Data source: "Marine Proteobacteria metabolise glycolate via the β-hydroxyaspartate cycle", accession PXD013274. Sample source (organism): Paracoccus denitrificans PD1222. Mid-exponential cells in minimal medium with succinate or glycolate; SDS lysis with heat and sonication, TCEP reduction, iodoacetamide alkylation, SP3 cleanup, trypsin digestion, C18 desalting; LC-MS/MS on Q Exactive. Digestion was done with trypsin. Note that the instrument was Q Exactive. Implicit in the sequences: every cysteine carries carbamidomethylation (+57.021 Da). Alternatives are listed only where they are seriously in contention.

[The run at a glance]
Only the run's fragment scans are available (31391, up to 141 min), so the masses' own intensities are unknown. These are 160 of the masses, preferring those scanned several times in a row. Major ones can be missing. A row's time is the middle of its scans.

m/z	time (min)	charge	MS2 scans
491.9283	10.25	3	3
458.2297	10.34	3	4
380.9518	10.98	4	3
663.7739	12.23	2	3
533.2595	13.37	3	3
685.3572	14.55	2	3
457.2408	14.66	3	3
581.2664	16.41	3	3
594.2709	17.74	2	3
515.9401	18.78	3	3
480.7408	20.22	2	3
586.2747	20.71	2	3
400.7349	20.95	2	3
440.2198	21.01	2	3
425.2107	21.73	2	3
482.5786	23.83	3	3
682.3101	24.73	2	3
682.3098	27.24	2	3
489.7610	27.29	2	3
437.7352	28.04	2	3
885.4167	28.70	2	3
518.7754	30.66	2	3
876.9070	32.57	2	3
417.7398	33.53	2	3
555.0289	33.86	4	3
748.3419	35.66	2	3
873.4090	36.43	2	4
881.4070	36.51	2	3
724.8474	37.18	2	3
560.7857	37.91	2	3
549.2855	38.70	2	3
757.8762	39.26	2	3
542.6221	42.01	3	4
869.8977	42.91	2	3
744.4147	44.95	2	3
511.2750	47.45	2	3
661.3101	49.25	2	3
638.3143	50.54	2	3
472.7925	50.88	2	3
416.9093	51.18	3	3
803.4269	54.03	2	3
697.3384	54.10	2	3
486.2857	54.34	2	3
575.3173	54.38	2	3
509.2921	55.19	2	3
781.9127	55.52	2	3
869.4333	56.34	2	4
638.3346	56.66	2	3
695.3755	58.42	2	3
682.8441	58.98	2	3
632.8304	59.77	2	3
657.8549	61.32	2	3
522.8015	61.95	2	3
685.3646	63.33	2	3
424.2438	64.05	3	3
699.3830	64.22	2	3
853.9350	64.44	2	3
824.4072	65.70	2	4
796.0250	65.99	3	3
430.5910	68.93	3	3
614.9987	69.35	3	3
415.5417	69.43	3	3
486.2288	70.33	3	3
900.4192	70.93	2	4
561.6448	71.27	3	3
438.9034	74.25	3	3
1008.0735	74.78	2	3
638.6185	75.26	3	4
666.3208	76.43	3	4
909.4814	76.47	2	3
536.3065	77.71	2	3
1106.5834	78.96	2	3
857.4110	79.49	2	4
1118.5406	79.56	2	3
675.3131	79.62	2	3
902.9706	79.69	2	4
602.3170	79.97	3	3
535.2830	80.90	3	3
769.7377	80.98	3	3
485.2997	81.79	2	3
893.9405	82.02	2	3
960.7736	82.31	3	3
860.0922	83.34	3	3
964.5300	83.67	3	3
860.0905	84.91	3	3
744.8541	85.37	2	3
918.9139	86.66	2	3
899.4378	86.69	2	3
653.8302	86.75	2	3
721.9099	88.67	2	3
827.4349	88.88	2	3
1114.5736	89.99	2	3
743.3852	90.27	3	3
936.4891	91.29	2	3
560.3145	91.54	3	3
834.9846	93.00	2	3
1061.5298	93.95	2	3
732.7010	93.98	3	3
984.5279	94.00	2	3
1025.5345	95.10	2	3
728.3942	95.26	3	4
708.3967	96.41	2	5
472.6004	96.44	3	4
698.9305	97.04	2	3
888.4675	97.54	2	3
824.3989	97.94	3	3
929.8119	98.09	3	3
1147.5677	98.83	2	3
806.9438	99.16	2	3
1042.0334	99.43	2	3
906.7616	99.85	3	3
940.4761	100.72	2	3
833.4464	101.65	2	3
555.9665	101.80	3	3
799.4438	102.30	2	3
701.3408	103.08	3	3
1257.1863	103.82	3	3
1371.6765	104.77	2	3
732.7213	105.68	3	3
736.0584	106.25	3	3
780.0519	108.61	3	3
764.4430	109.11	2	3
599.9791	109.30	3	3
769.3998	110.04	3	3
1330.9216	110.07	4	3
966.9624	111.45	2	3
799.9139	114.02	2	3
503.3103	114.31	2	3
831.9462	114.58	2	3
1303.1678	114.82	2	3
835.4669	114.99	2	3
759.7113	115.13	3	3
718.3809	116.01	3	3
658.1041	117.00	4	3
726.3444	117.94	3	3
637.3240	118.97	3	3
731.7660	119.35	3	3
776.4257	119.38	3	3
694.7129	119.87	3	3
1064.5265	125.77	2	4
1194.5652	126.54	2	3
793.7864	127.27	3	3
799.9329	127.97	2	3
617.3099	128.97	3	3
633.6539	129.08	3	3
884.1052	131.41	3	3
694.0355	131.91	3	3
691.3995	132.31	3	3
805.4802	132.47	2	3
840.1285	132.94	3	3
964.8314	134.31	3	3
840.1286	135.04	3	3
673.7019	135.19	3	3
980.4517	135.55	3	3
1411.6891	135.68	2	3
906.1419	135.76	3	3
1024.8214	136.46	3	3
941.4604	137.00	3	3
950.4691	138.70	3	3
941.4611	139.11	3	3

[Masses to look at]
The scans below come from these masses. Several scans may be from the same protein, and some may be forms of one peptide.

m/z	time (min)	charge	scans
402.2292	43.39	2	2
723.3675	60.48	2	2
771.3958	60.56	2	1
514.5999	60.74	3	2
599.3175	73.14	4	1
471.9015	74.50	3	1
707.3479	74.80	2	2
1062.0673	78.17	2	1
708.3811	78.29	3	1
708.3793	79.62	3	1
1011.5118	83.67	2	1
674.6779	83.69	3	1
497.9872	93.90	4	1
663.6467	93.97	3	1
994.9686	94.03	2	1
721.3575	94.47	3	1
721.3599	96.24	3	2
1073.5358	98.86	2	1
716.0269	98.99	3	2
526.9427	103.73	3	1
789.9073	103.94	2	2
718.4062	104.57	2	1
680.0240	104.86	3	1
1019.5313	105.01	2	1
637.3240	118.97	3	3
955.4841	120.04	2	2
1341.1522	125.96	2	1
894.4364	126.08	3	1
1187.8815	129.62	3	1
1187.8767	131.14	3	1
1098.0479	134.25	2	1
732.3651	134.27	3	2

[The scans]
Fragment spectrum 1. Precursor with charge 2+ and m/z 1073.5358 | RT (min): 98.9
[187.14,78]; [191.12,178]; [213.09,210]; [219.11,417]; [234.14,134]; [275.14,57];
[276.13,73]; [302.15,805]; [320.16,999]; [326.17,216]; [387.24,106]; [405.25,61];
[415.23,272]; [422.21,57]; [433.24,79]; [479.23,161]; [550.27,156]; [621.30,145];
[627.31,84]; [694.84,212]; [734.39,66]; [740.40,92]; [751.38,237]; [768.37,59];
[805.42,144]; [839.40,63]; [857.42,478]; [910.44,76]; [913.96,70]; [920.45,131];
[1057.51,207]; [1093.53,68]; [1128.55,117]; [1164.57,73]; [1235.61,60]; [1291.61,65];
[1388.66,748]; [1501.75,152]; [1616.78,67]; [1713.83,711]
Leading candidate: AFTLPDLPYAHDALAAGGMSK - secure, 99%
Protein: Superoxide dismutase (Pden_0518, A1AZD6)
Fragment matches: a2 = 191.12; PD internal = 213.09; b2 = 219.11; y2 = 234.14; b3-H2O = 302.15; b3 = 320.16; LPD internal = 326.17; a4 = 405.25; b4-H2O = 415.23; y4 = 422.21; b4 = 433.24; y5 = 479.23; y6 = 550.27; y7 = 621.30; b6-H2O = 627.31; y14++ = 694.84; y8 = 734.39; b7-H2O = 740.40; y15++ = 751.38; y9 = 805.42; y17++ = 857.42; y18++ = 913.96; y10 = 920.45; y11 = 1057.51; y12 = 1128.55; y13 = 1291.61; y14 = 1388.66; y15 = 1501.75; y16 = 1616.78; y17 = 1713.83

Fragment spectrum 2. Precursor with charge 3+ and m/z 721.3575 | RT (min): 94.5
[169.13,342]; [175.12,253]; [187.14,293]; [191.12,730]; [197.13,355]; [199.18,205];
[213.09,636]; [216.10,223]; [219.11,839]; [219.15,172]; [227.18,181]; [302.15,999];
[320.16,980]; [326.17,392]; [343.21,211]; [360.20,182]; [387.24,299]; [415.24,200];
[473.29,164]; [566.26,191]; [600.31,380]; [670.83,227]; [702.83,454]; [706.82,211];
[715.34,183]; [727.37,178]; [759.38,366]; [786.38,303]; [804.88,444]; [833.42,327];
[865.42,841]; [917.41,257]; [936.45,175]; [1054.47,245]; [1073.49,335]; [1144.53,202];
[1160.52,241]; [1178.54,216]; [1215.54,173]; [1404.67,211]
Against scan 1, this peptide measures about 15.99 Da heavier. Recurring here: that scan's b2 and b3. Shifted by that mass, divided by the ion's charge: that scan's y6 to 566.26, y10 to 936.45, y12 to 1144.53, y14 to 1404.67, y14++ to 702.83.
Leading candidate: AFTLPDLPYAHDALAAGGM[Oxidation]SK - probable, 90%
Protein: Superoxide dismutase (Pden_0518, A1AZD6)
Fragment matches: a2 = 191.12; PD internal = 213.09; b2 = 219.11; b3-H2O = 302.15; b3 = 320.16; LPD internal = 326.17; b4-H2O = 415.24; y6 = 566.26; y14-CH4SO++ = 670.83; y14++ = 702.83; y15-CH4SO++ = 727.37; y15++ = 759.38; y17-CH4SO++ = 833.42; y17++ = 865.42; y10 = 936.45; y12 = 1144.53; y14 = 1404.67

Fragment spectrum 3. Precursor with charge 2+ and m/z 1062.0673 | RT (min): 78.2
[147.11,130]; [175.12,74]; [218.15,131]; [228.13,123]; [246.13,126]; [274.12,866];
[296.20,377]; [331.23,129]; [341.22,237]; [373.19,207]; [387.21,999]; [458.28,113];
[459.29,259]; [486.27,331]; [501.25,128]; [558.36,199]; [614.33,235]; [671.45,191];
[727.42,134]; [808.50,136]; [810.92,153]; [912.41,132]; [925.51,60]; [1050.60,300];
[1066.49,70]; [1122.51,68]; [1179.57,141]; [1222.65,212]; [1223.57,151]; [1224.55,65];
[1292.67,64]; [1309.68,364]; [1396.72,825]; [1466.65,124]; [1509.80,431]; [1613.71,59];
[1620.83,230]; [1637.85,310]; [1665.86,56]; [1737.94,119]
Leading candidate: LCLVQLSSGDGNAHLVQIAK - secure, 99%
Protein: 3'-5' exonuclease (Pden_2609, A1B5A2)
Fragment matches: y1 = 147.11; y2 = 218.15; VQ internal = 228.13; a2 = 246.13; b2 = 274.12; y3 = 331.23; LVQ internal = 341.22; CLV internal = 373.19; b3 = 387.21; a4 = 458.28; y4 = 459.29; b4 = 486.27; CLVQ internal = 501.25; y5 = 558.36; b5 = 614.33; y6 = 671.45; b6 = 727.42; y7 = 808.50; y16-NH3++ = 810.92; y18++ = 925.51; y10 = 1050.60; y12 = 1222.65; y13-NH3 = 1292.67; y13 = 1309.68; y14 = 1396.72; y15 = 1509.80; y16-NH3 = 1620.83; y16 = 1637.85

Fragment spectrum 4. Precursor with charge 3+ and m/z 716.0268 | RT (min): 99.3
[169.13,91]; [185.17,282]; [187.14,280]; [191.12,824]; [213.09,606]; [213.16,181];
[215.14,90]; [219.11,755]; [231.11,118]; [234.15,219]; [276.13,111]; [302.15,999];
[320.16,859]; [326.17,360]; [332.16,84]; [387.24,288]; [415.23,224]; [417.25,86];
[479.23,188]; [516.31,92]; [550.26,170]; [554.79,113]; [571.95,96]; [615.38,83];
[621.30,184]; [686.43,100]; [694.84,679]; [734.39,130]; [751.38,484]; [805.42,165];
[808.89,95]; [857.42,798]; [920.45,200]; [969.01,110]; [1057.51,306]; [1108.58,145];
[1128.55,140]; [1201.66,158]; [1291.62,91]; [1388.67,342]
Same neutral mass as scan 1, in a different charge state and at about the same time. Shared peaks include scan 1's y10, y11, y12, y13, y14, y14++, y15++ and y17++.
Leading candidate: AFTLPDLPYAHDALAAGGMSK - secure, 99%
Protein: Superoxide dismutase (Pden_0518, A1AZD6)
Fragment matches: TL-CO internal = 187.14; a2 = 191.12; PD internal = 213.09; TL internal = 215.14; b2 = 219.11; y5-H2O++ = 231.11; y2 = 234.15; b3-H2O = 302.15; b3 = 320.16; LPD internal = 326.17; PYA internal = 332.16; b4-H2O = 415.23; y5 = 479.23; y6 = 550.26; y7 = 621.30; y14++ = 694.84; y8 = 734.39; y15++ = 751.38; y9 = 805.42; y16++ = 808.89; y17++ = 857.42; y10 = 920.45; y11 = 1057.51; y12 = 1128.55; y13 = 1291.62; y14 = 1388.67

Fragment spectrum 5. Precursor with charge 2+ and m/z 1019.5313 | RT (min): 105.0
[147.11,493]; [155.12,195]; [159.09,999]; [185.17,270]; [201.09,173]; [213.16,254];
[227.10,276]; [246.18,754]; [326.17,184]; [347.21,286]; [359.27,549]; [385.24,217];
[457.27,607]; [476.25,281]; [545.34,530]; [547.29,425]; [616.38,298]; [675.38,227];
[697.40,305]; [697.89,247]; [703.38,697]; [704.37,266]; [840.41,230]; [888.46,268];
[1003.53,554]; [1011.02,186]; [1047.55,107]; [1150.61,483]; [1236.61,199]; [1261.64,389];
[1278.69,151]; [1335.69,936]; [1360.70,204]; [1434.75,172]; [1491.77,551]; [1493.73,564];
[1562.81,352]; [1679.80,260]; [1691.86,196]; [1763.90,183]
Leading candidate: KFAEAGVGQFGSGWAWLVK - secure, 99%
Protein: Superoxide dismutase (Pden_0518, A1AZD6)
Fragment matches: y1 = 147.11; immonium W = 159.09; LV-CO internal = 185.17; AE internal = 201.09; LV internal = 213.16; y2 = 246.18; b3 = 347.21; y3 = 359.27; b4 = 476.25; y4 = 545.34; b5 = 547.29; y5 = 616.38; a7 = 675.38; b7 = 703.38; b16++ = 840.41; b9 = 888.46; y9 = 1003.53; parent-NH3++ = 1011.02; y10 = 1150.61; b13 = 1236.61; y11-NH3 = 1261.64; y12 = 1335.69; y13 = 1434.75; y14 = 1491.77; b15 = 1493.73; y15 = 1562.81; b16 = 1679.80; y16 = 1691.86

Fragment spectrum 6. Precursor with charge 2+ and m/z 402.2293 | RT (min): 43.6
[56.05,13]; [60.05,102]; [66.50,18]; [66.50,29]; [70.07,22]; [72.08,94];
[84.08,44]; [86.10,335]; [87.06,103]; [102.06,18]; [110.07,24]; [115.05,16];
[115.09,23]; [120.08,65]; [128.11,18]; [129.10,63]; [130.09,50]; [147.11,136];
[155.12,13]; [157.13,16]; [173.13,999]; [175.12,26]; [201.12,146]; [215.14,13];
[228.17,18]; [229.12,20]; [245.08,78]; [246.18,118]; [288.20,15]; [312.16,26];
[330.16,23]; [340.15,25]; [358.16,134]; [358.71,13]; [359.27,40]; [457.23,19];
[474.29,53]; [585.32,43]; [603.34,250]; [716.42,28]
Leading candidate: SLEDIVK - secure, 99%
Protein: Superoxide dismutase (Pden_0518, A1AZD6)
Fragment matches: a1 = 60.05; immonium V = 72.08; immonium K-NH3 = 84.08; immonium L/I = 86.10; immonium E = 102.06; y1-H2O = 129.10; y1-NH3 = 130.09; y1 = 147.11; a2 = 173.13; b2 = 201.12; y2-H2O = 228.17; DI internal = 229.12; ED internal = 245.08; y2 = 246.18; b3-H2O = 312.16; b3 = 330.16; LED-H2O internal = 340.15; LED internal = 358.16; y6++ = 358.71; y3 = 359.27; EDIV internal = 457.23; y4 = 474.29; y5-H2O = 585.32; y5 = 603.34; y6 = 716.42

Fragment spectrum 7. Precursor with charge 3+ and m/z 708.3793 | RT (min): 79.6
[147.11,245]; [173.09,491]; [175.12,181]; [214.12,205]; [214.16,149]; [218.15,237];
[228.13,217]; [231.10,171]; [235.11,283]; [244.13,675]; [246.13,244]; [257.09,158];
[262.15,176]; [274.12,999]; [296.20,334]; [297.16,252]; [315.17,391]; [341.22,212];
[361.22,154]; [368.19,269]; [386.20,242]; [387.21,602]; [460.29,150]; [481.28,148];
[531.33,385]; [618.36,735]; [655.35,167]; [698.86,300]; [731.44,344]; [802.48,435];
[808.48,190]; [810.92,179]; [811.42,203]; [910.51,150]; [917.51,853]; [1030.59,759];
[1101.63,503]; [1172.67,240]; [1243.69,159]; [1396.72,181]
The same neutral mass as scan 3, in a different charge state. The peaks in common include that scan's b2, b3, y1, y2 and y14.
Leading candidate: LCLVQLSSGDGNAHLVQIAK - probable, 90%
Protein: 3'-5' exonuclease (Pden_2609, A1B5A2)
Fragment matches: y1 = 147.11; y2 = 218.15; a2 = 246.13; b2 = 274.12; LVQ internal = 341.22; b3 = 387.21; y13++ = 655.35; y14++ = 698.86; y16-NH3++ = 810.92; y16-NH3++ isotope = 811.42; y14 = 1396.72

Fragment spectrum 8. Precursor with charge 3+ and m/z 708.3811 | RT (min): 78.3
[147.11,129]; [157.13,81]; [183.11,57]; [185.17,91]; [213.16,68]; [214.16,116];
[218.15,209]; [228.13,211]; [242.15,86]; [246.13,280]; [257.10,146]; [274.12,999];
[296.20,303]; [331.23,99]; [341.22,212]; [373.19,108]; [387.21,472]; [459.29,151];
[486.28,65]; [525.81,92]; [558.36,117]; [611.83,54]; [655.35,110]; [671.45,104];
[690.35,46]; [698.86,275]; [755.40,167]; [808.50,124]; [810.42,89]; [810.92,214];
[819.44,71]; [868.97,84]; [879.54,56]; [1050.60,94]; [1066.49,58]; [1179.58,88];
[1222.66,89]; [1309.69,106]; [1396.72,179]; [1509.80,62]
The same neutral mass as scan 3, at another charge and at about the same time. Recurring here: that scan's y5, y6, y7, y10, y12, y13, y14 and y15.
Leading candidate: LCLVQLSSGDGNAHLVQIAK - secure, 99%
Protein: 3'-5' exonuclease (Pden_2609, A1B5A2)
Fragment matches: y1 = 147.11; LV-CO internal = 185.17; LV internal = 213.16; QL-CO internal = 214.16; y2 = 218.15; VQ internal = 228.13; QL internal = 242.15; a2 = 246.13; b2 = 274.12; y3 = 331.23; LVQ internal = 341.22; CLV internal = 373.19; b3 = 387.21; y4 = 459.29; b4 = 486.28; y10++ = 525.81; y5 = 558.36; y12++ = 611.83; y13++ = 655.35; y6 = 671.45; y14-NH3++ = 690.35; y14++ = 698.86; y15++ = 755.40; y7 = 808.50; y16-H2O++ = 810.42; y16-NH3++ = 810.92; y16++ = 819.44; y17++ = 868.97; y8 = 879.54; y10 = 1050.60; y12 = 1222.66; y13 = 1309.69; y14 = 1396.72; y15 = 1509.80

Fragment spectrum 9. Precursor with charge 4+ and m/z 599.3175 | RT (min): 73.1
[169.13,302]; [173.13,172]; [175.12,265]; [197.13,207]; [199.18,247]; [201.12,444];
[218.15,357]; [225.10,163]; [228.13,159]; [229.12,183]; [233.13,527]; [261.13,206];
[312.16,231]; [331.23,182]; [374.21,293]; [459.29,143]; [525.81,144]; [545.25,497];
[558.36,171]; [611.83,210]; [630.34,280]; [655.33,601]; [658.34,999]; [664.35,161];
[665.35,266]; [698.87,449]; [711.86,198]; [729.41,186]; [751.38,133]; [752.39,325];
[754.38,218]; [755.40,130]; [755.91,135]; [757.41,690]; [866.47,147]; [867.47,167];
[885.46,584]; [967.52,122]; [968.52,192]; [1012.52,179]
Compared with scan 8, this peptide measures about 271.12 Da heavier. Recurring here: scan 8's y2, y3, y4, y5, y10++, y12++, y14++ and y15++. Shifted by that mass: scan 8's b2 to 545.25 (b4 here), b3 to 658.34 (b5 here), b4 to 757.41 (b6 here).
Leading candidate: DRLCLVQLSSGDGNAHLVQIAK - secure, 99%
Protein: 3'-5' exonuclease (Pden_2609, A1B5A2)
Fragment matches: y2-NH3 = 201.12; y2 = 218.15; VQ internal = 228.13; y3 = 331.23; y4 = 459.29; y10++ = 525.81; b4 = 545.25; y5 = 558.36; y12++ = 611.83; a5 = 630.34; b5 = 658.34; y14++ = 698.87; a6 = 729.41; y15++ = 755.40; y15++ isotope = 755.91; b6 = 757.41; b7 = 885.46

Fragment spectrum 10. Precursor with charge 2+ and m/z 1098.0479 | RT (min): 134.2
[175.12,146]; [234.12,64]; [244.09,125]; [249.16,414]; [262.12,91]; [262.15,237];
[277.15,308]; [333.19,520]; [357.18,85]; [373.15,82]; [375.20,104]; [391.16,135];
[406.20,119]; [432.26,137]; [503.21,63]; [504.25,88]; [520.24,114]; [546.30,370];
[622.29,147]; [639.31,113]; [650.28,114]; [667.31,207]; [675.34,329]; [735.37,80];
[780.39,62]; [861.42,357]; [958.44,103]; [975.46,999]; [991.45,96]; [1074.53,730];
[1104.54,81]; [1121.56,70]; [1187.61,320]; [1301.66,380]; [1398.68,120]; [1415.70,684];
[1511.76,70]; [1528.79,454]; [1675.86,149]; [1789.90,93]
Leading candidate: YLENFLNNLVNWENVASR - secure, 99%
Protein: Superoxide dismutase (Pden_0518, A1AZD6)
Fragment matches: y1 = 175.12; NF-CO internal = 234.12; EN internal = 244.09; a2 = 249.16; NF internal = 262.12; y2 = 262.15; b2 = 277.15; y3 = 333.19; LEN internal = 357.18; ENF-H2O internal = 373.15; NFL internal = 375.20; ENF internal = 391.16; b3 = 406.20; y4 = 432.26; b4-NH3 = 503.21; LENF internal = 504.25; b4 = 520.24; y5 = 546.30; a5 = 639.31; b5-NH3 = 650.28; b5 = 667.31; y6 = 675.34; b6 = 780.39; y7 = 861.42; y8-NH3 = 958.44; y8 = 975.46; b8-NH3 = 991.45; y9 = 1074.53; b9-NH3 = 1104.54; b9 = 1121.56; y10 = 1187.61; y11 = 1301.66; y12-NH3 = 1398.68; y12 = 1415.70; y13-NH3 = 1511.76; y13 = 1528.79; y14 = 1675.86; y15 = 1789.90

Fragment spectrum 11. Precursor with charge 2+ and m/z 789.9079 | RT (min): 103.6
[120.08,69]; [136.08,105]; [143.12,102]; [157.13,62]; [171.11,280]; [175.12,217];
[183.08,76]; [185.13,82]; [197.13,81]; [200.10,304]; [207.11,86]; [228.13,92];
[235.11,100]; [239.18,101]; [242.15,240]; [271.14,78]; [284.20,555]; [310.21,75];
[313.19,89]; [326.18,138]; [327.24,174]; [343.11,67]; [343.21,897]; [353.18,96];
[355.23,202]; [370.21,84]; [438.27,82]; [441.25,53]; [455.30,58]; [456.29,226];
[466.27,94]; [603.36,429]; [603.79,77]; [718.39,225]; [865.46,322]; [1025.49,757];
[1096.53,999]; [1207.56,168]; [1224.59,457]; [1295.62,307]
Leading candidate: LGLAQACFDFLPAR - secure, 99%
Protein: 3'-5' exonuclease (Pden_2609, A1B5A2)
Fragment matches: immonium F = 120.08; a2 = 143.12; LA-CO internal = 157.13; b2 = 171.11; y1 = 175.12; LA internal = 185.13; AQ internal = 200.10; GLA internal = 242.15; AQA internal = 271.14; b3 = 284.20; LAQ internal = 313.19; y3-NH3 = 326.18; a4 = 327.24; y3 = 343.21; b4 = 355.23; GLAQ internal = 370.21; y4 = 456.29; b5-NH3 = 466.27; y5 = 603.36; y10-H2O++ = 603.79; y6 = 718.39; y7 = 865.46; y8 = 1025.49; y9 = 1096.53; y10-NH3 = 1207.56; y10 = 1224.59; y11 = 1295.62

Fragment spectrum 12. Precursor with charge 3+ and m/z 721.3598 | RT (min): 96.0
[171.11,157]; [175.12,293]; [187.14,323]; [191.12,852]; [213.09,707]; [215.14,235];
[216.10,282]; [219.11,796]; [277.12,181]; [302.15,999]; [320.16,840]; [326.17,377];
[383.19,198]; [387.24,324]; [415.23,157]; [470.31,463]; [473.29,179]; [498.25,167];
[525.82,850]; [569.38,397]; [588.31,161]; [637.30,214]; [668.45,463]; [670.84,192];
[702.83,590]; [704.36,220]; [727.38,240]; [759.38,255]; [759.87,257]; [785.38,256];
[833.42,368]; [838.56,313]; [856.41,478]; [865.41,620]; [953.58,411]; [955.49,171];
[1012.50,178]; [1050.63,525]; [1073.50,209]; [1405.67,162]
Same precursor as scan 2. Shared peaks include scan 2's b2, b3, y14++, y15++ and y17++.
Leading candidate: AFTLPDLPYAHDALAAGGM[Oxidation]SK - probable, 90%
Protein: Superoxide dismutase (Pden_0518, A1AZD6)
Fragment matches: a2 = 191.12; b2 = 219.11; b3-H2O = 302.15; b3 = 320.16; LPD internal = 326.17; b4-H2O = 415.23; y7 = 637.30; y14-CH4SO++ = 670.84; y14++ = 702.83; y15-CH4SO++ = 727.38; y15++ = 759.38; y17-CH4SO++ = 833.42; y17-H2O++ = 856.41; y17++ = 865.41; y11 = 1073.50

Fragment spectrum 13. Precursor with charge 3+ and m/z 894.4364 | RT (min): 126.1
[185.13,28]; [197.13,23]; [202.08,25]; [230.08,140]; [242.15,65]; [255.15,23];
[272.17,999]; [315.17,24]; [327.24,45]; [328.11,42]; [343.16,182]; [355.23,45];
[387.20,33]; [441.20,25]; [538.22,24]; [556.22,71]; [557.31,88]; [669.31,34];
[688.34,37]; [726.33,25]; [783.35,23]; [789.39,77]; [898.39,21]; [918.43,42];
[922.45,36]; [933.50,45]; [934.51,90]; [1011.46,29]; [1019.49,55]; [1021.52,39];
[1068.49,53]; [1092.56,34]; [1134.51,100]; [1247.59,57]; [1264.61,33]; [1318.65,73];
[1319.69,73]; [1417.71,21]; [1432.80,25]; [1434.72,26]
Leading candidate: NDLPDDLDLGPVVAIDTETMGLDPR - secure, 99%
Protein: 3'-5' exonuclease (Pden_2609, A1B5A2)
Fragment matches: AI internal = 185.13; PV internal = 197.13; a2 = 202.08; b2 = 230.08; y2-NH3 = 255.15; y2 = 272.17; a3 = 315.17; PDD internal = 328.11; b3 = 343.16; y3 = 387.20; DLPD internal = 441.20; b5-NH3 = 538.22; PDDLD internal = 556.22; y5 = 557.31; PDDLDL internal = 669.31; y6 = 688.34; b7 = 783.35; y7 = 789.39; b8 = 898.39; y8 = 918.43; b9 = 1011.46; y9 = 1019.49; b10 = 1068.49; y10 = 1134.51; y11 = 1247.59; b12 = 1264.61; y12 = 1318.65; y13 = 1417.71; b14 = 1434.72

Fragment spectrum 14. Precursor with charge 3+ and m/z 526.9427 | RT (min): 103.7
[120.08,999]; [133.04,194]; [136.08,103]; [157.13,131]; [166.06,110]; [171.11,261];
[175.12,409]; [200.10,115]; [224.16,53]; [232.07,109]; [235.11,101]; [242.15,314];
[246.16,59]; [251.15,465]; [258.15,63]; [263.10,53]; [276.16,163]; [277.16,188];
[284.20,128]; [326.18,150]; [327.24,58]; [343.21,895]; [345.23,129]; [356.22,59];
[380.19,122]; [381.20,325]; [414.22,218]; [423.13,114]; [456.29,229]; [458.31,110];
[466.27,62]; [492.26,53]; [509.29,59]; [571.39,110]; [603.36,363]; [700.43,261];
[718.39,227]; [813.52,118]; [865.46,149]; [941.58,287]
Same neutral mass as scan 11, at another charge and at about the same time. Recurring here: scan 11's b2, b3, y1, y3, y4, y5, y6 and y7.
Leading candidate: LGLAQACFDFLPAR - secure, 99%
Protein: 3'-5' exonuclease (Pden_2609, A1B5A2)
Fragment matches: immonium F = 120.08; immonium C(cam) = 133.04; b2 = 171.11; y1 = 175.12; AQ internal = 200.10; AC internal = 232.07; FD-CO internal = 235.11; GLA internal = 242.15; y2 = 246.16; FD internal = 263.10; b3 = 284.20; y3-NH3 = 326.18; y3 = 343.21; CFD internal = 423.13; y4 = 456.29; b5-NH3 = 466.27; y5 = 603.36; y6 = 718.39; y7 = 865.46

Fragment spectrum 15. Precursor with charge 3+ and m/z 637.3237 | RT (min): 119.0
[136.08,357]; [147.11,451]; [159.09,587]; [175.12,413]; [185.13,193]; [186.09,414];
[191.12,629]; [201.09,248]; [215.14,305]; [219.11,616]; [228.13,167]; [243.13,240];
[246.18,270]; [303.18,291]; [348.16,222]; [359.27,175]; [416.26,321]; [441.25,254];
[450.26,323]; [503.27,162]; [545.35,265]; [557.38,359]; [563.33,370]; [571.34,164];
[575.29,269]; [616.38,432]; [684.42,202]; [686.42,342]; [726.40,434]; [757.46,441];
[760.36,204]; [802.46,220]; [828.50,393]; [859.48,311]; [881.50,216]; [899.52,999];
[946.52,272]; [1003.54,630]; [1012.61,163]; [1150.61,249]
Compared with scan 5, the neutral mass is about 128.10 Da lighter. Shared peaks include scan 5's y1, y2, y3, y4, y5, y9 and y10. Moved by the same mass: scan 5's b3 to 219.11 (b2 here), b4 to 348.16 (b3 here), b7 to 575.29 (b6 here), b9 to 760.36 (b8 here).
Leading candidate: FAEAGVGQFGSGWAWLVK - secure, 99%
Protein: Superoxide dismutase (Pden_0518, A1AZD6)
Fragment matches: y1 = 147.11; immonium W = 159.09; GQ internal = 186.09; a2 = 191.12; AE internal = 201.09; b2 = 219.11; AGV internal = 228.13; y2 = 246.18; b3 = 348.16; y3 = 359.27; y4 = 545.35; b6 = 575.29; y5 = 616.38; b8 = 760.36; y6 = 802.46; y7 = 859.48; y8 = 946.52; y9 = 1003.54; y10 = 1150.61
Apparently also in the isolation window: RPFAVLNTLAAAEGVLIR, charge 3, m/z 637.71; its peaks: y1 = 175.12; y5 = 557.38; b5 = 571.34; b6 = 684.42; y6 = 686.42; y7 = 757.46; y8 = 828.50

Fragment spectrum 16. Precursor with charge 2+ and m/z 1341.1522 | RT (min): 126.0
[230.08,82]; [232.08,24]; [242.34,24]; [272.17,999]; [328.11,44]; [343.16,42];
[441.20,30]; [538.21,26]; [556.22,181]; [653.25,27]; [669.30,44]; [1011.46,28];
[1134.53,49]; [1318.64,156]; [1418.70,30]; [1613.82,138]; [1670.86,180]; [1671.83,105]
Same neutral mass as scan 13, at another charge and at about the same time. The peaks in common include that scan's b2, b3, b9, y2 and y12.
Leading candidate: NDLPDDLDLGPVVAIDTETMGLDPR - probable, 90%
Protein: 3'-5' exonuclease (Pden_2609, A1B5A2)
Fragment matches: b2 = 230.08; y2 = 272.17; PDD internal = 328.11; b3 = 343.16; DLPD internal = 441.20; b5-NH3 = 538.21; PDDLD internal = 556.22; b9 = 1011.46; y12 = 1318.64; y15 = 1613.82; y16 = 1670.86

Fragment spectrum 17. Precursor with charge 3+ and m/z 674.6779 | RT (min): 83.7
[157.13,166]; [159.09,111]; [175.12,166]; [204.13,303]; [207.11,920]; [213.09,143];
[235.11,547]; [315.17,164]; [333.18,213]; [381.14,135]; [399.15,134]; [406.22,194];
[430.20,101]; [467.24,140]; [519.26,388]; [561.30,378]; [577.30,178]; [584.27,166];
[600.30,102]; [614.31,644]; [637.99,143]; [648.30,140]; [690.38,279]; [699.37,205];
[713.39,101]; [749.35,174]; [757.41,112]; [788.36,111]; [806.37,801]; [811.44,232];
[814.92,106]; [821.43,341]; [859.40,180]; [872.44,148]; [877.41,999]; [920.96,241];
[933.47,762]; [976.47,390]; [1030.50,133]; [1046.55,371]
Leading candidate: AYVDKLNELVAGTEWEGK - secure, 99%
Protein: Superoxide dismutase (Pden_0518, A1AZD6)
Fragment matches: immonium W = 159.09; y2 = 204.13; a2 = 207.11; b2 = 235.11; y3-H2O = 315.17; y3 = 333.18; y8-H2O++ = 430.20; b8++ = 467.24; y4 = 519.26; b5 = 577.30; y5 = 648.30; b6 = 690.38; y6 = 749.35; y7-H2O = 788.36; y7 = 806.37; y8-H2O = 859.40; y8 = 877.41; b8 = 933.47; y9 = 976.47; b9 = 1046.55

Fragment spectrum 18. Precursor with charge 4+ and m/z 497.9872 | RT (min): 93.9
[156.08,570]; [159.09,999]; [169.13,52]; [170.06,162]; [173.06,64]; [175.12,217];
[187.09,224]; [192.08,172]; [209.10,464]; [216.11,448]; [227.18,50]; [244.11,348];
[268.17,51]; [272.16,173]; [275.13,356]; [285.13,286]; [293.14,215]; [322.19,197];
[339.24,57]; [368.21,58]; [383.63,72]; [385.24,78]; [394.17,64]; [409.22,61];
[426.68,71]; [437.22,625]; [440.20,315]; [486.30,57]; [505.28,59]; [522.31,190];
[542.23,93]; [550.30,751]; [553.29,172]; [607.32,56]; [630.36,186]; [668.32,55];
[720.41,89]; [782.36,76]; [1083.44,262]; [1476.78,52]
Leading candidate: AHLDLLGWGDENDIFHH - secure, 99%
Protein: 3'-5' exonuclease (Pden_2609, A1B5A2)
Fragment matches: y1 = 156.08; immonium W = 159.09; GD internal = 173.06; b2 = 209.10; GW-CO internal = 216.11; LL internal = 227.18; GW internal = 244.11; y2-H2O = 275.13; FH internal = 285.13; y2 = 293.14; b3 = 322.19; a4 = 409.22; b4 = 437.22; y3 = 440.20; a5 = 522.31; y9++ = 542.23; b5 = 550.30; y4 = 553.29; y5 = 668.32; b7 = 720.41; y6 = 782.36; y9 = 1083.44

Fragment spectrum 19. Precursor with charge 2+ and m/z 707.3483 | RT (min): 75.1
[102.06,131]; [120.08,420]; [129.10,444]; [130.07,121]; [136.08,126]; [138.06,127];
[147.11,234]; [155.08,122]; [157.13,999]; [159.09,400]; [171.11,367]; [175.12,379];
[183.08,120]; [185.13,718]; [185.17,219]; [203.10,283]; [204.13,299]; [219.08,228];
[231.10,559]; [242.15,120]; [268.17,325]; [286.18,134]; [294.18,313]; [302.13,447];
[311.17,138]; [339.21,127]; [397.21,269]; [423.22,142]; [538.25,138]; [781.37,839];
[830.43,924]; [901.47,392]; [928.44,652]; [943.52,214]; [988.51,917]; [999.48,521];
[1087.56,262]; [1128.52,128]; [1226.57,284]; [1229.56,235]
Leading candidate: ALTEAFGSVDEFK - secure, 99%
Protein: Superoxide dismutase (Pden_0518, A1AZD6)
Fragment matches: immonium E = 102.06; immonium F = 120.08; y1-H2O = 129.10; y1 = 147.11; a2 = 157.13; b2 = 185.13; TE-CO internal = 203.10; TE internal = 231.10; b3-H2O = 268.17; b3 = 286.18; y2 = 294.18; TEA internal = 302.13; b4-H2O = 397.21; y3 = 423.22; y4 = 538.25; y7 = 781.37; y8 = 928.44; y9 = 999.48; y10 = 1128.52; y11 = 1229.56

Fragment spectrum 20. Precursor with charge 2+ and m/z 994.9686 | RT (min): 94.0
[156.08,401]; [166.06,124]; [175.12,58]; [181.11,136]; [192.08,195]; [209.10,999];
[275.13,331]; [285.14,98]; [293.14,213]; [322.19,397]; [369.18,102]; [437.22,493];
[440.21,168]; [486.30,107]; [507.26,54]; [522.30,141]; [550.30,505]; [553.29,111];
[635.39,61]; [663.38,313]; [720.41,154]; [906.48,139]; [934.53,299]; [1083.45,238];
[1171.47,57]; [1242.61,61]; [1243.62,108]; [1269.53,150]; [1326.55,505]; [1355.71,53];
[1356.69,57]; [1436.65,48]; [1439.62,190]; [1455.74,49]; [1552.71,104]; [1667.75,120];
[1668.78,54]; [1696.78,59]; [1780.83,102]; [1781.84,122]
Same neutral mass as scan 18, in a different charge state and at about the same time. The peaks in common include scan 18's b4, b5, b7, y1, y2, y3, y4 and y9.
Leading candidate: AHLDLLGWGDENDIFHH - secure, 99%
Protein: 3'-5' exonuclease (Pden_2609, A1B5A2)
Fragment matches: y1 = 156.08; a2 = 181.11; b2 = 209.10; y2-H2O = 275.13; FH internal = 285.14; y2 = 293.14; b3 = 322.19; b4 = 437.22; y3 = 440.21; a5 = 522.30; b5 = 550.30; y4 = 553.29; a6 = 635.39; b6 = 663.38; b7 = 720.41; b8 = 906.48; y9 = 1083.45; y10 = 1269.53; y11 = 1326.55; b13 = 1436.65; y12 = 1439.62; y13 = 1552.71; y14 = 1667.75; y15 = 1780.83; y15 isotope = 1781.84

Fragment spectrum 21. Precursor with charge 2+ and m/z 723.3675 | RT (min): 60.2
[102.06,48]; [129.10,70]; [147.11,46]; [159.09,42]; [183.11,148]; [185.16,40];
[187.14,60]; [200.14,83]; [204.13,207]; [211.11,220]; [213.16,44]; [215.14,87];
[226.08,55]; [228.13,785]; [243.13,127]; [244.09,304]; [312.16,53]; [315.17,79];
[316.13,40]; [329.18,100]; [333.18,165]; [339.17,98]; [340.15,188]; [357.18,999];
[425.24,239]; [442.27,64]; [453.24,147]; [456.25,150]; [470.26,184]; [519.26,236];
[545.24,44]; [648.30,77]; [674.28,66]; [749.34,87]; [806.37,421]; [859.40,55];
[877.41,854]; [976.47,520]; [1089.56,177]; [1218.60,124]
Relative to scan 17, this peptide measures about 576.29 Da lighter. The peaks in common include that scan's y2, y3, y4, y5, y6, y7, y8 and y9. Shifted by that mass: scan 17's b8 to 357.18 (b3 here), b9 to 470.26 (b4 here).
Leading candidate: LNELVAGTEWEGK - secure, 99%
Protein: Superoxide dismutase (Pden_0518, A1AZD6)
Fragment matches: immonium E = 102.06; y1-H2O = 129.10; y1 = 147.11; immonium W = 159.09; LV-CO internal = 185.16; a2 = 200.14; y2 = 204.13; b2-NH3 = 211.11; LV internal = 213.16; EL-CO internal = 215.14; NE-H2O internal = 226.08; b2 = 228.13; EL internal = 243.13; NE internal = 244.09; y3-H2O = 315.17; EW internal = 316.13; a3 = 329.18; y3 = 333.18; b3-H2O = 339.17; b3-NH3 = 340.15; b3 = 357.18; a4 = 442.27; b4-NH3 = 453.24; NELV internal = 456.25; b4 = 470.26; y4 = 519.26; y5 = 648.30; y6 = 749.34; y7 = 806.37; y8-H2O = 859.40; y8 = 877.41; y9 = 976.47; y10 = 1089.56; y11 = 1218.60

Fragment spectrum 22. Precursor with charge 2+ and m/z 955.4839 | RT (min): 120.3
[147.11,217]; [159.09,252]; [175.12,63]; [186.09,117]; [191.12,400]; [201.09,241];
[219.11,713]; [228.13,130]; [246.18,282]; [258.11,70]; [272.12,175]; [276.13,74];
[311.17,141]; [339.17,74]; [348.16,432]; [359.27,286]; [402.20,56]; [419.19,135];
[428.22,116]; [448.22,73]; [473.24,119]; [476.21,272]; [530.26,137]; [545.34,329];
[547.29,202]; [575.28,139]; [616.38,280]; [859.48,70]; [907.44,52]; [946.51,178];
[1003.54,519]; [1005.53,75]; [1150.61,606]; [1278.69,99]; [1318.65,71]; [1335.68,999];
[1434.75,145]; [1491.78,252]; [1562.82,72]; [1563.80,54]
The same neutral mass as scan 15, at another charge. Shared peaks include scan 15's y2, y3, y4, y5, y7, y8, y9 and y10.
Leading candidate: FAEAGVGQFGSGWAWLVK - secure, 99%
Protein: Superoxide dismutase (Pden_0518, A1AZD6)
Fragment matches: y1 = 147.11; immonium W = 159.09; GQ internal = 186.09; a2 = 191.12; AE internal = 201.09; b2 = 219.11; AGV internal = 228.13; y2 = 246.18; EAG internal = 258.11; AEA internal = 272.12; QF internal = 276.13; b3 = 348.16; y3 = 359.27; b4 = 419.19; a5 = 448.22; b5 = 476.21; y4 = 545.34; a6 = 547.29; b6 = 575.28; y5 = 616.38; y7 = 859.48; b9 = 907.44; y8 = 946.51; y9 = 1003.54; y10 = 1150.61; y12-NH3 = 1318.65; y12 = 1335.68; y13 = 1434.75; y14 = 1491.78; y15 = 1562.82

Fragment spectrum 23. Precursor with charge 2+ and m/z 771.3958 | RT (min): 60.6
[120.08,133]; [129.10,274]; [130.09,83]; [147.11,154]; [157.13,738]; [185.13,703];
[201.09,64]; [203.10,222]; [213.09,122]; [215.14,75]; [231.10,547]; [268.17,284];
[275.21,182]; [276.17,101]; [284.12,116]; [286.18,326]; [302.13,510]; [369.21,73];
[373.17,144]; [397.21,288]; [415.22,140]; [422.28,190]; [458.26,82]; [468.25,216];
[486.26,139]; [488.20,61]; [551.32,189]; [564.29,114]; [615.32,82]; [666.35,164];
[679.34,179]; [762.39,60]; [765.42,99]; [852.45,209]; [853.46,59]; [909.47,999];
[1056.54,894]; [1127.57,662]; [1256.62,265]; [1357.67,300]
Compared with scan 19, the neutral mass is about 128.10 Da heavier. Recurring here: scan 19's b2, b3 and y1. Moved by the same mass: scan 19's y2 to 422.28 (y3 here), y3 to 551.32 (y4 here), y4 to 666.35 (y5 here), y7 to 909.47 (y8 here), y8 to 1056.54 (y9 here).
Leading candidate: ALTEAFGSVDEFKK - secure, 99%
Protein: Superoxide dismutase (Pden_0518, A1AZD6)
Fragment matches: immonium F = 120.08; y1-H2O = 129.10; y1-NH3 = 130.09; y1 = 147.11; a2 = 157.13; b2 = 185.13; EA internal = 201.09; TE-CO internal = 203.10; TE-H2O internal = 213.09; LT internal = 215.14; TE internal = 231.10; b3-H2O = 268.17; y2 = 275.21; FK internal = 276.17; TEA-H2O internal = 284.12; b3 = 286.18; TEA internal = 302.13; b4-H2O = 397.21; b4 = 415.22; y3 = 422.28; a5 = 458.26; b5-H2O = 468.25; b5 = 486.26; y4 = 551.32; y10++ = 564.29; b6-H2O = 615.32; y5 = 666.35; y12++ = 679.34; parent-H2O++ = 762.39; y6 = 765.42; y7 = 852.45; y8 = 909.47; y9 = 1056.54; y10 = 1127.57; y11 = 1256.62; y12 = 1357.67

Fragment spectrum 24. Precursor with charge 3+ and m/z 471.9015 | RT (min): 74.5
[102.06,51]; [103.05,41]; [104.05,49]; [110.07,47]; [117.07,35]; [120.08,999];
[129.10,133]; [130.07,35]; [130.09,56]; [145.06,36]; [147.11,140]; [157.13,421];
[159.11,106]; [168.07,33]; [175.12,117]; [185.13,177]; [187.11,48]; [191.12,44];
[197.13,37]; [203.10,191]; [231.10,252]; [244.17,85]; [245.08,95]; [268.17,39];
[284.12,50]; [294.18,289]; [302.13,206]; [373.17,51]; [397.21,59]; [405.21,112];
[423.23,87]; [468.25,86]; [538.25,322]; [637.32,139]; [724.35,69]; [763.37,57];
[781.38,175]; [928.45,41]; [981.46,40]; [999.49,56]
The same neutral mass as scan 19, in a different charge state. Recurring here: scan 19's b2, y1, y2, y3, y4, y7, y8 and y9.
Leading candidate: ALTEAFGSVDEFK - secure, 99%
Protein: Superoxide dismutase (Pden_0518, A1AZD6)
Fragment matches: immonium E = 102.06; GS-CO internal = 117.07; immonium F = 120.08; y1-H2O = 129.10; y1-NH3 = 130.09; GS internal = 145.06; y1 = 147.11; a2 = 157.13; SV-CO internal = 159.11; b2 = 185.13; SV internal = 187.11; TE-CO internal = 203.10; TE internal = 231.10; DE internal = 245.08; b3-H2O = 268.17; TEA-H2O internal = 284.12; y2 = 294.18; TEA internal = 302.13; b4-H2O = 397.21; y3-H2O = 405.21; y3 = 423.23; b5-H2O = 468.25; y4 = 538.25; y5 = 637.32; y6 = 724.35; y7-H2O = 763.37; y7 = 781.38; y8 = 928.45; y9-H2O = 981.46; y9 = 999.49

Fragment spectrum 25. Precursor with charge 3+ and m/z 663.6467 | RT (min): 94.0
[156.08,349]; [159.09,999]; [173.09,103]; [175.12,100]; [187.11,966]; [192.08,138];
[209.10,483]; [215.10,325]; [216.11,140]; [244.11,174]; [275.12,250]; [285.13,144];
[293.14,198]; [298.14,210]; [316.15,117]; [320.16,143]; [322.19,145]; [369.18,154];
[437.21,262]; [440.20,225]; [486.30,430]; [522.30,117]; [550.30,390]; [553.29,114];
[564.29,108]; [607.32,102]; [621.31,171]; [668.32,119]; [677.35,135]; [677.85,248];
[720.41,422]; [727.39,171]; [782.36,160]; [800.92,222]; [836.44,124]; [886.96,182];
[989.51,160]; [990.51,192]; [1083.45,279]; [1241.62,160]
The same neutral mass as scan 18, in a different charge state and at about the same time. Recurring here: that scan's b7, y1, y2, y3, y4, y5, y6 and y9.
Leading candidate: AHLDLLGWGDENDIFHH - secure, 98%
Protein: 3'-5' exonuclease (Pden_2609, A1B5A2)
Fragment matches: y1 = 156.08; immonium W = 159.09; b2 = 209.10; GW-CO internal = 216.11; GW internal = 244.11; y2-H2O = 275.12; FH internal = 285.13; y2 = 293.14; b3 = 322.19; b4 = 437.21; y3 = 440.20; a5 = 522.30; b5 = 550.30; y4 = 553.29; y5 = 668.32; b7 = 720.41; y6 = 782.36; y9 = 1083.45

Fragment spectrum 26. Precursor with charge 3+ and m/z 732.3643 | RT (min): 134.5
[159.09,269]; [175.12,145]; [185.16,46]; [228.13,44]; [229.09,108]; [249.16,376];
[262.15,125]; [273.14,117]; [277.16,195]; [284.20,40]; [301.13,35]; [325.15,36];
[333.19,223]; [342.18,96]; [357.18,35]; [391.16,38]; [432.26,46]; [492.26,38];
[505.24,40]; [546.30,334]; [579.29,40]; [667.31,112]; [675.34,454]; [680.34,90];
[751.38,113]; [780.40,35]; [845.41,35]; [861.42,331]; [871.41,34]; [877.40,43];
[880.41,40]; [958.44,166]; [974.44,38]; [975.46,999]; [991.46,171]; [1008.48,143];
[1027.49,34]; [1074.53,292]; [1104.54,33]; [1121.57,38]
Same neutral mass as scan 10, in a different charge state and at about the same time. Recurring here: that scan's y2, y3, y4, y5, y6, y7, y8 and y9.
Leading candidate: YLENFLNNLVNWENVASR - secure, 99%
Protein: Superoxide dismutase (Pden_0518, A1AZD6)
Fragment matches: immonium W = 159.09; y1 = 175.12; LN internal = 228.13; NN internal = 229.09; a2 = 249.16; y2 = 262.15; NW-CO internal = 273.14; b2 = 277.16; NW internal = 301.13; y3 = 333.19; LNN internal = 342.18; LEN internal = 357.18; ENF internal = 391.16; y4 = 432.26; y5 = 546.30; b5 = 667.31; y6 = 675.34; b6 = 780.40; y7 = 861.42; b7-NH3 = 877.40; y8-NH3 = 958.44; y8 = 975.46; b8-NH3 = 991.46; b8 = 1008.48; y9 = 1074.53; b9-NH3 = 1104.54; b9 = 1121.57
Apparently also in the isolation window: GLILTEQGELLFEATSSMVR, charge 3, m/z 732.05; its peaks: b3 = 284.20; y4 = 492.26; y5 = 579.29; y6 = 680.34; y7 = 751.38; y8 = 880.41; y9 = 1027.49

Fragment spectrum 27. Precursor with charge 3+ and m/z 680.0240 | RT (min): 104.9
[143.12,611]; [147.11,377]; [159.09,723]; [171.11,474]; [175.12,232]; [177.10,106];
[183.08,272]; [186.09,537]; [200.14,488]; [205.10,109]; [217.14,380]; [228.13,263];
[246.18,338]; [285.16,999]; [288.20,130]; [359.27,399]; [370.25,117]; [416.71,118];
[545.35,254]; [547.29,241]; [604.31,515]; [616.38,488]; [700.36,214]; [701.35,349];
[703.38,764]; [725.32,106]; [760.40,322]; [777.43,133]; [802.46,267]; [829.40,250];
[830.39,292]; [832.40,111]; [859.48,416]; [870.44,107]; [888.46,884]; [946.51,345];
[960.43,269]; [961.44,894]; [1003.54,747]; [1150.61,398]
The same neutral mass as scan 5, at another charge and at about the same time. Recurring here: that scan's b9, y1, y2, y3, y4, y5, y9 and y10.
Leading candidate: KFAEAGVGQFGSGWAWLVK - secure, 99%
Protein: Superoxide dismutase (Pden_0518, A1AZD6)
Fragment matches: y1 = 147.11; immonium W = 159.09; FG-CO internal = 177.10; GQ internal = 186.09; FG internal = 205.10; AGV internal = 228.13; y2 = 246.18; VGQ internal = 285.16; y3 = 359.27; y4 = 545.35; b5 = 547.29; b6 = 604.31; y5 = 616.38; b7 = 703.38; b8 = 760.40; y6 = 802.46; y7 = 859.48; b9 = 888.46; y8 = 946.51; y9 = 1003.54; y10 = 1150.61

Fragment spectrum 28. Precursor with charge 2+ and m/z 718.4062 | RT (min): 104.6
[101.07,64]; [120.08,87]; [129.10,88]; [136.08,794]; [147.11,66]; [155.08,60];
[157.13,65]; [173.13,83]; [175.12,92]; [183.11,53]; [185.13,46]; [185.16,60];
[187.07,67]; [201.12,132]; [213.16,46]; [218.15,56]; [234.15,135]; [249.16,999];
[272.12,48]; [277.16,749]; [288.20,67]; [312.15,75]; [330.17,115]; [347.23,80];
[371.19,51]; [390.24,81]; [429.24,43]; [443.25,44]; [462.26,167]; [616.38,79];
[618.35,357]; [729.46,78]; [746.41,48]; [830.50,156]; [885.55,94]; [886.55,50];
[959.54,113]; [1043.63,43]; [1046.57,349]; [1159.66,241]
Leading candidate: YLLSELVGVDISK - secure, 99%
Protein: 3'-5' exonuclease (Pden_2609, A1B5A2)
Fragment matches: y1-H2O = 129.10; immonium Y = 136.08; y1 = 147.11; LS-CO internal = 173.13; LS-H2O internal = 183.11; LV-CO internal = 185.16; LS internal = 201.12; LV internal = 213.16; y2 = 234.15; a2 = 249.16; GVD internal = 272.12; b2 = 277.16; LSE-H2O internal = 312.15; LSE internal = 330.17; y3 = 347.23; VGVD internal = 371.19; b3 = 390.24; SELV internal = 429.24; LLSE internal = 443.25; y4 = 462.26; y6 = 618.35; y8 = 830.50; y9 = 959.54; y10 = 1046.57; y11 = 1159.66

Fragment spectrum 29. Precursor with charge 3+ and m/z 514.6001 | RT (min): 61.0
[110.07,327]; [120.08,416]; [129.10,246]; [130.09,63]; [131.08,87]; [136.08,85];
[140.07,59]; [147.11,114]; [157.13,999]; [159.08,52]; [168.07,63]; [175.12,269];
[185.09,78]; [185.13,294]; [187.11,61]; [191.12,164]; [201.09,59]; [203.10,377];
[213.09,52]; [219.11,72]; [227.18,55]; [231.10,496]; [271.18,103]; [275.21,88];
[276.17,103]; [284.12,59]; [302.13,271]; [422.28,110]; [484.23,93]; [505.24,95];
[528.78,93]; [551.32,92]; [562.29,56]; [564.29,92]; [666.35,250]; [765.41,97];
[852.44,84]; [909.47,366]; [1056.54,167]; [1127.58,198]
The same neutral mass as scan 23, at another charge and at about the same time. The peaks in common include scan 23's y4, y5, y6, y7, y8, y9, y10 and y10++.
Leading candidate: ALTEAFGSVDEFKK - secure, 99%
Protein: Superoxide dismutase (Pden_0518, A1AZD6)
Fragment matches: immonium F = 120.08; y1-H2O = 129.10; y1-NH3 = 130.09; y1 = 147.11; a2 = 157.13; b2 = 185.13; SV internal = 187.11; AF-CO internal = 191.12; EA internal = 201.09; TE-CO internal = 203.10; TE-H2O internal = 213.09; AF internal = 219.11; TE internal = 231.10; y2 = 275.21; FK internal = 276.17; TEA-H2O internal = 284.12; TEA internal = 302.13; y3 = 422.28; y9++ = 528.78; y4 = 551.32; y10++ = 564.29; y5 = 666.35; y6 = 765.41; y7 = 852.44; y8 = 909.47; y9 = 1056.54; y10 = 1127.58

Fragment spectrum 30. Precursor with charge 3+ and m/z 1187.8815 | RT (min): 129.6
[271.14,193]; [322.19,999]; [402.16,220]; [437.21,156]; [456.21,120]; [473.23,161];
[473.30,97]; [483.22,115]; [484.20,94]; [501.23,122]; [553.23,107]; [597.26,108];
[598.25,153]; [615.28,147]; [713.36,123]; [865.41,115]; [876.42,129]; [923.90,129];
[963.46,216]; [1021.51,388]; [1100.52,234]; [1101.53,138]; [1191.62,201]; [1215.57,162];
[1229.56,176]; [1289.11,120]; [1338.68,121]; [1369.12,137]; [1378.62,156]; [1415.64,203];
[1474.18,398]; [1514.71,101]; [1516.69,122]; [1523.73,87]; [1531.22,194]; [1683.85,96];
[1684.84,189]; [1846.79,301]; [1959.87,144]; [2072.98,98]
Leading candidate: TENGVNPLCFGQTALLGCDVWEHSYYIDFR - secure, 99%
Protein: Superoxide dismutase (Pden_0518, A1AZD6)
Fragment matches: NGV internal = 271.14; y2 = 322.19; b4 = 402.16; y3 = 437.21; y7-H2O++ = 473.23; b5-H2O = 483.22; b5-NH3 = 484.20; b5 = 501.23; b6-H2O = 597.26; b6-NH3 = 598.25; b6 = 615.28; y5 = 713.36; y6 = 876.42; y14++ = 923.90; y7 = 963.46; y8 = 1100.52; y20++ = 1215.57; y9 = 1229.56; y21++ = 1289.11; y22++ = 1369.12; y10 = 1415.64; y24++ = 1474.18; y11 = 1514.71; y25++ = 1531.22; y14 = 1846.79; y15 = 1959.87; y16 = 2072.98
Apparently also in the isolation window: TNLEAYIANNDRDSNETDNAFGIGVNYDLGGAR, charge 3, m/z 1187.21; its peaks: y8 = 865.41; y10 = 1021.51; y12 = 1191.62; y13 = 1338.68

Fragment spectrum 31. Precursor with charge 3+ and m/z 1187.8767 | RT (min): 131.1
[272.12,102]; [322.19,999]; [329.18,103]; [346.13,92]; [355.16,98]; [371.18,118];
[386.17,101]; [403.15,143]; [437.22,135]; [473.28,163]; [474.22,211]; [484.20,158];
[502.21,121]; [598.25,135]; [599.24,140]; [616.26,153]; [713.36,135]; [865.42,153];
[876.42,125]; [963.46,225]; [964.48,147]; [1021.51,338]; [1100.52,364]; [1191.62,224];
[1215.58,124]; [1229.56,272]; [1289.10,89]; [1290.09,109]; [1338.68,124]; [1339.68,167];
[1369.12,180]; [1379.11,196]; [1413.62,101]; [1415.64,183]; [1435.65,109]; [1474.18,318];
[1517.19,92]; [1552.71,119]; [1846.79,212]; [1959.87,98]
The same precursor as scan 30, but 2 min later. Recurring here: scan 30's y9, y10, y14, y15, y20++, y21++, y22++ and y24++.
Leading candidate: TENGVNPLCFGQTALLGCDVWEHSYYIDFR - probable, 90%
Protein: Superoxide dismutase (Pden_0518, A1AZD6)
Fragment matches: y2 = 322.19; PLC internal = 371.18; y3 = 437.22; b5-NH3 = 484.20; b6-NH3 = 598.25; y5 = 713.36; y6 = 876.42; y7 = 963.46; y8 = 1100.52; y20++ = 1215.58; y9 = 1229.56; y21++ = 1289.10; y22++ = 1369.12; y10 = 1415.64; y24++ = 1474.18; y14 = 1846.79; y15 = 1959.87

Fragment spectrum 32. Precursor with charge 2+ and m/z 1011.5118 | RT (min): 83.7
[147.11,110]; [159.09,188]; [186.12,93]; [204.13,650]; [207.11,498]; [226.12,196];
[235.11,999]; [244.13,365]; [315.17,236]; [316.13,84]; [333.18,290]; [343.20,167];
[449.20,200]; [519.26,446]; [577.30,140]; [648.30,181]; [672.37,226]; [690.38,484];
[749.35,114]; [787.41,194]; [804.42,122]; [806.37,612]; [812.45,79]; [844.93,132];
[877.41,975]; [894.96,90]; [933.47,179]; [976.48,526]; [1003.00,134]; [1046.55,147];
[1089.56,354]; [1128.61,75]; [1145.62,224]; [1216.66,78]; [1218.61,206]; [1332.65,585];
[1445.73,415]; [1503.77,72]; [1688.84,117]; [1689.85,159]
Same neutral mass as scan 17, in a different charge state and at about the same time. Recurring here: that scan's y2, y3, y4, y5, y6, y7, y8 and y9.
Leading candidate: AYVDKLNELVAGTEWEGK - secure, 99%
Protein: Superoxide dismutase (Pden_0518, A1AZD6)
Fragment matches: y1 = 147.11; immonium W = 159.09; y2-H2O = 186.12; y2 = 204.13; a2 = 207.11; b2 = 235.11; DK internal = 244.13; y3-H2O = 315.17; EW internal = 316.13; y3 = 333.18; VDK internal = 343.20; b4 = 449.20; y4 = 519.26; b5 = 577.30; y5 = 648.30; b6-H2O = 672.37; b6 = 690.38; y6 = 749.35; y14++ = 787.41; b7 = 804.42; y7 = 806.37; y15++ = 844.93; y8 = 877.41; b8 = 933.47; y9 = 976.48; parent-NH3++ = 1003.00; b9 = 1046.55; y10 = 1089.56; b10 = 1145.62; b11 = 1216.66; y11 = 1218.61; y12 = 1332.65; y13 = 1445.73; b14 = 1503.77; b15 = 1689.85

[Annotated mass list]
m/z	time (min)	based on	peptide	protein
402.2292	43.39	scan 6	SLEDIVK	Superoxide dismutase (A1AZD6)
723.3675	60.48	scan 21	LNELVAGTEWEGK	Superoxide dismutase (A1AZD6)
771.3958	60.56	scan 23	ALTEAFGSVDEFKK	Superoxide dismutase (A1AZD6)
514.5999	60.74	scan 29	ALTEAFGSVDEFKK	Superoxide dismutase (A1AZD6)
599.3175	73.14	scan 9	DRLCLVQLSSGDGNAHLVQIAK	3'-5' exonuclease (A1B5A2)
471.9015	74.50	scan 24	ALTEAFGSVDEFK	Superoxide dismutase (A1AZD6)
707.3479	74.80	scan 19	ALTEAFGSVDEFK	Superoxide dismutase (A1AZD6)
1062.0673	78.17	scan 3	LCLVQLSSGDGNAHLVQIAK	3'-5' exonuclease (A1B5A2)
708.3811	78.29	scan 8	LCLVQLSSGDGNAHLVQIAK	3'-5' exonuclease (A1B5A2)
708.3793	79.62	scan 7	LCLVQLSSGDGNAHLVQIAK	3'-5' exonuclease (A1B5A2)
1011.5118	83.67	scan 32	AYVDKLNELVAGTEWEGK	Superoxide dismutase (A1AZD6)
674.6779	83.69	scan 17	AYVDKLNELVAGTEWEGK	Superoxide dismutase (A1AZD6)
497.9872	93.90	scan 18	AHLDLLGWGDENDIFHH	3'-5' exonuclease (A1B5A2)
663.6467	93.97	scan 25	AHLDLLGWGDENDIFHH	3'-5' exonuclease (A1B5A2)
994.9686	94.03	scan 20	AHLDLLGWGDENDIFHH	3'-5' exonuclease (A1B5A2)
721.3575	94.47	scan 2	AFTLPDLPYAHDALAAGGM[Oxidation]SK	Superoxide dismutase (A1AZD6)
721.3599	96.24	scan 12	AFTLPDLPYAHDALAAGGM[Oxidation]SK	Superoxide dismutase (A1AZD6)
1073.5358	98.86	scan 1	AFTLPDLPYAHDALAAGGMSK	Superoxide dismutase (A1AZD6)
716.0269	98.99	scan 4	AFTLPDLPYAHDALAAGGMSK	Superoxide dismutase (A1AZD6)
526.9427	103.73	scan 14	LGLAQACFDFLPAR	3'-5' exonuclease (A1B5A2)
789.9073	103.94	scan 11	LGLAQACFDFLPAR	3'-5' exonuclease (A1B5A2)
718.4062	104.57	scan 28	YLLSELVGVDISK	3'-5' exonuclease (A1B5A2)
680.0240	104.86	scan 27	KFAEAGVGQFGSGWAWLVK	Superoxide dismutase (A1AZD6)
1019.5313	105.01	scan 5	KFAEAGVGQFGSGWAWLVK	Superoxide dismutase (A1AZD6)
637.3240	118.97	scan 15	FAEAGVGQFGSGWAWLVK	Superoxide dismutase (A1AZD6)
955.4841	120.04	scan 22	FAEAGVGQFGSGWAWLVK	Superoxide dismutase (A1AZD6)
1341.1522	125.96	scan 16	NDLPDDLDLGPVVAIDTETMGLDPR	3'-5' exonuclease (A1B5A2)
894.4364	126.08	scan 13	NDLPDDLDLGPVVAIDTETMGLDPR	3'-5' exonuclease (A1B5A2)
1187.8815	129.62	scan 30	TENGVNPLCFGQTALLGCDVWEHSYYIDFR	Superoxide dismutase (A1AZD6)
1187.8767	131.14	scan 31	TENGVNPLCFGQTALLGCDVWEHSYYIDFR	Superoxide dismutase (A1AZD6)
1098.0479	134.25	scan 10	YLENFLNNLVNWENVASR	Superoxide dismutase (A1AZD6)
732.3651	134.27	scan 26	YLENFLNNLVNWENVASR	Superoxide dismutase (A1AZD6)

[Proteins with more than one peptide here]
- Scans 1, 2, 4, 5, 6, 10, 12, 15, 17, 19, 21, 22, 23, 24, 26, 27, 29, 30, 31 and 32: 10 peptides of Superoxide dismutase (Pden_0518, A1AZD6). These scans cover residues 2-22, 35-59, 103-135, 146-175 and 181-198 of its 199 residues.
- Scans 3, 7, 8, 9, 11, 13, 14, 16, 18, 20, 25 and 28: 6 peptides of 3'-5' exonuclease (Pden_2609, A1B5A2). These scans cover residues 8-32, 34-55, 118-130 and 174-204 of its 204 residues.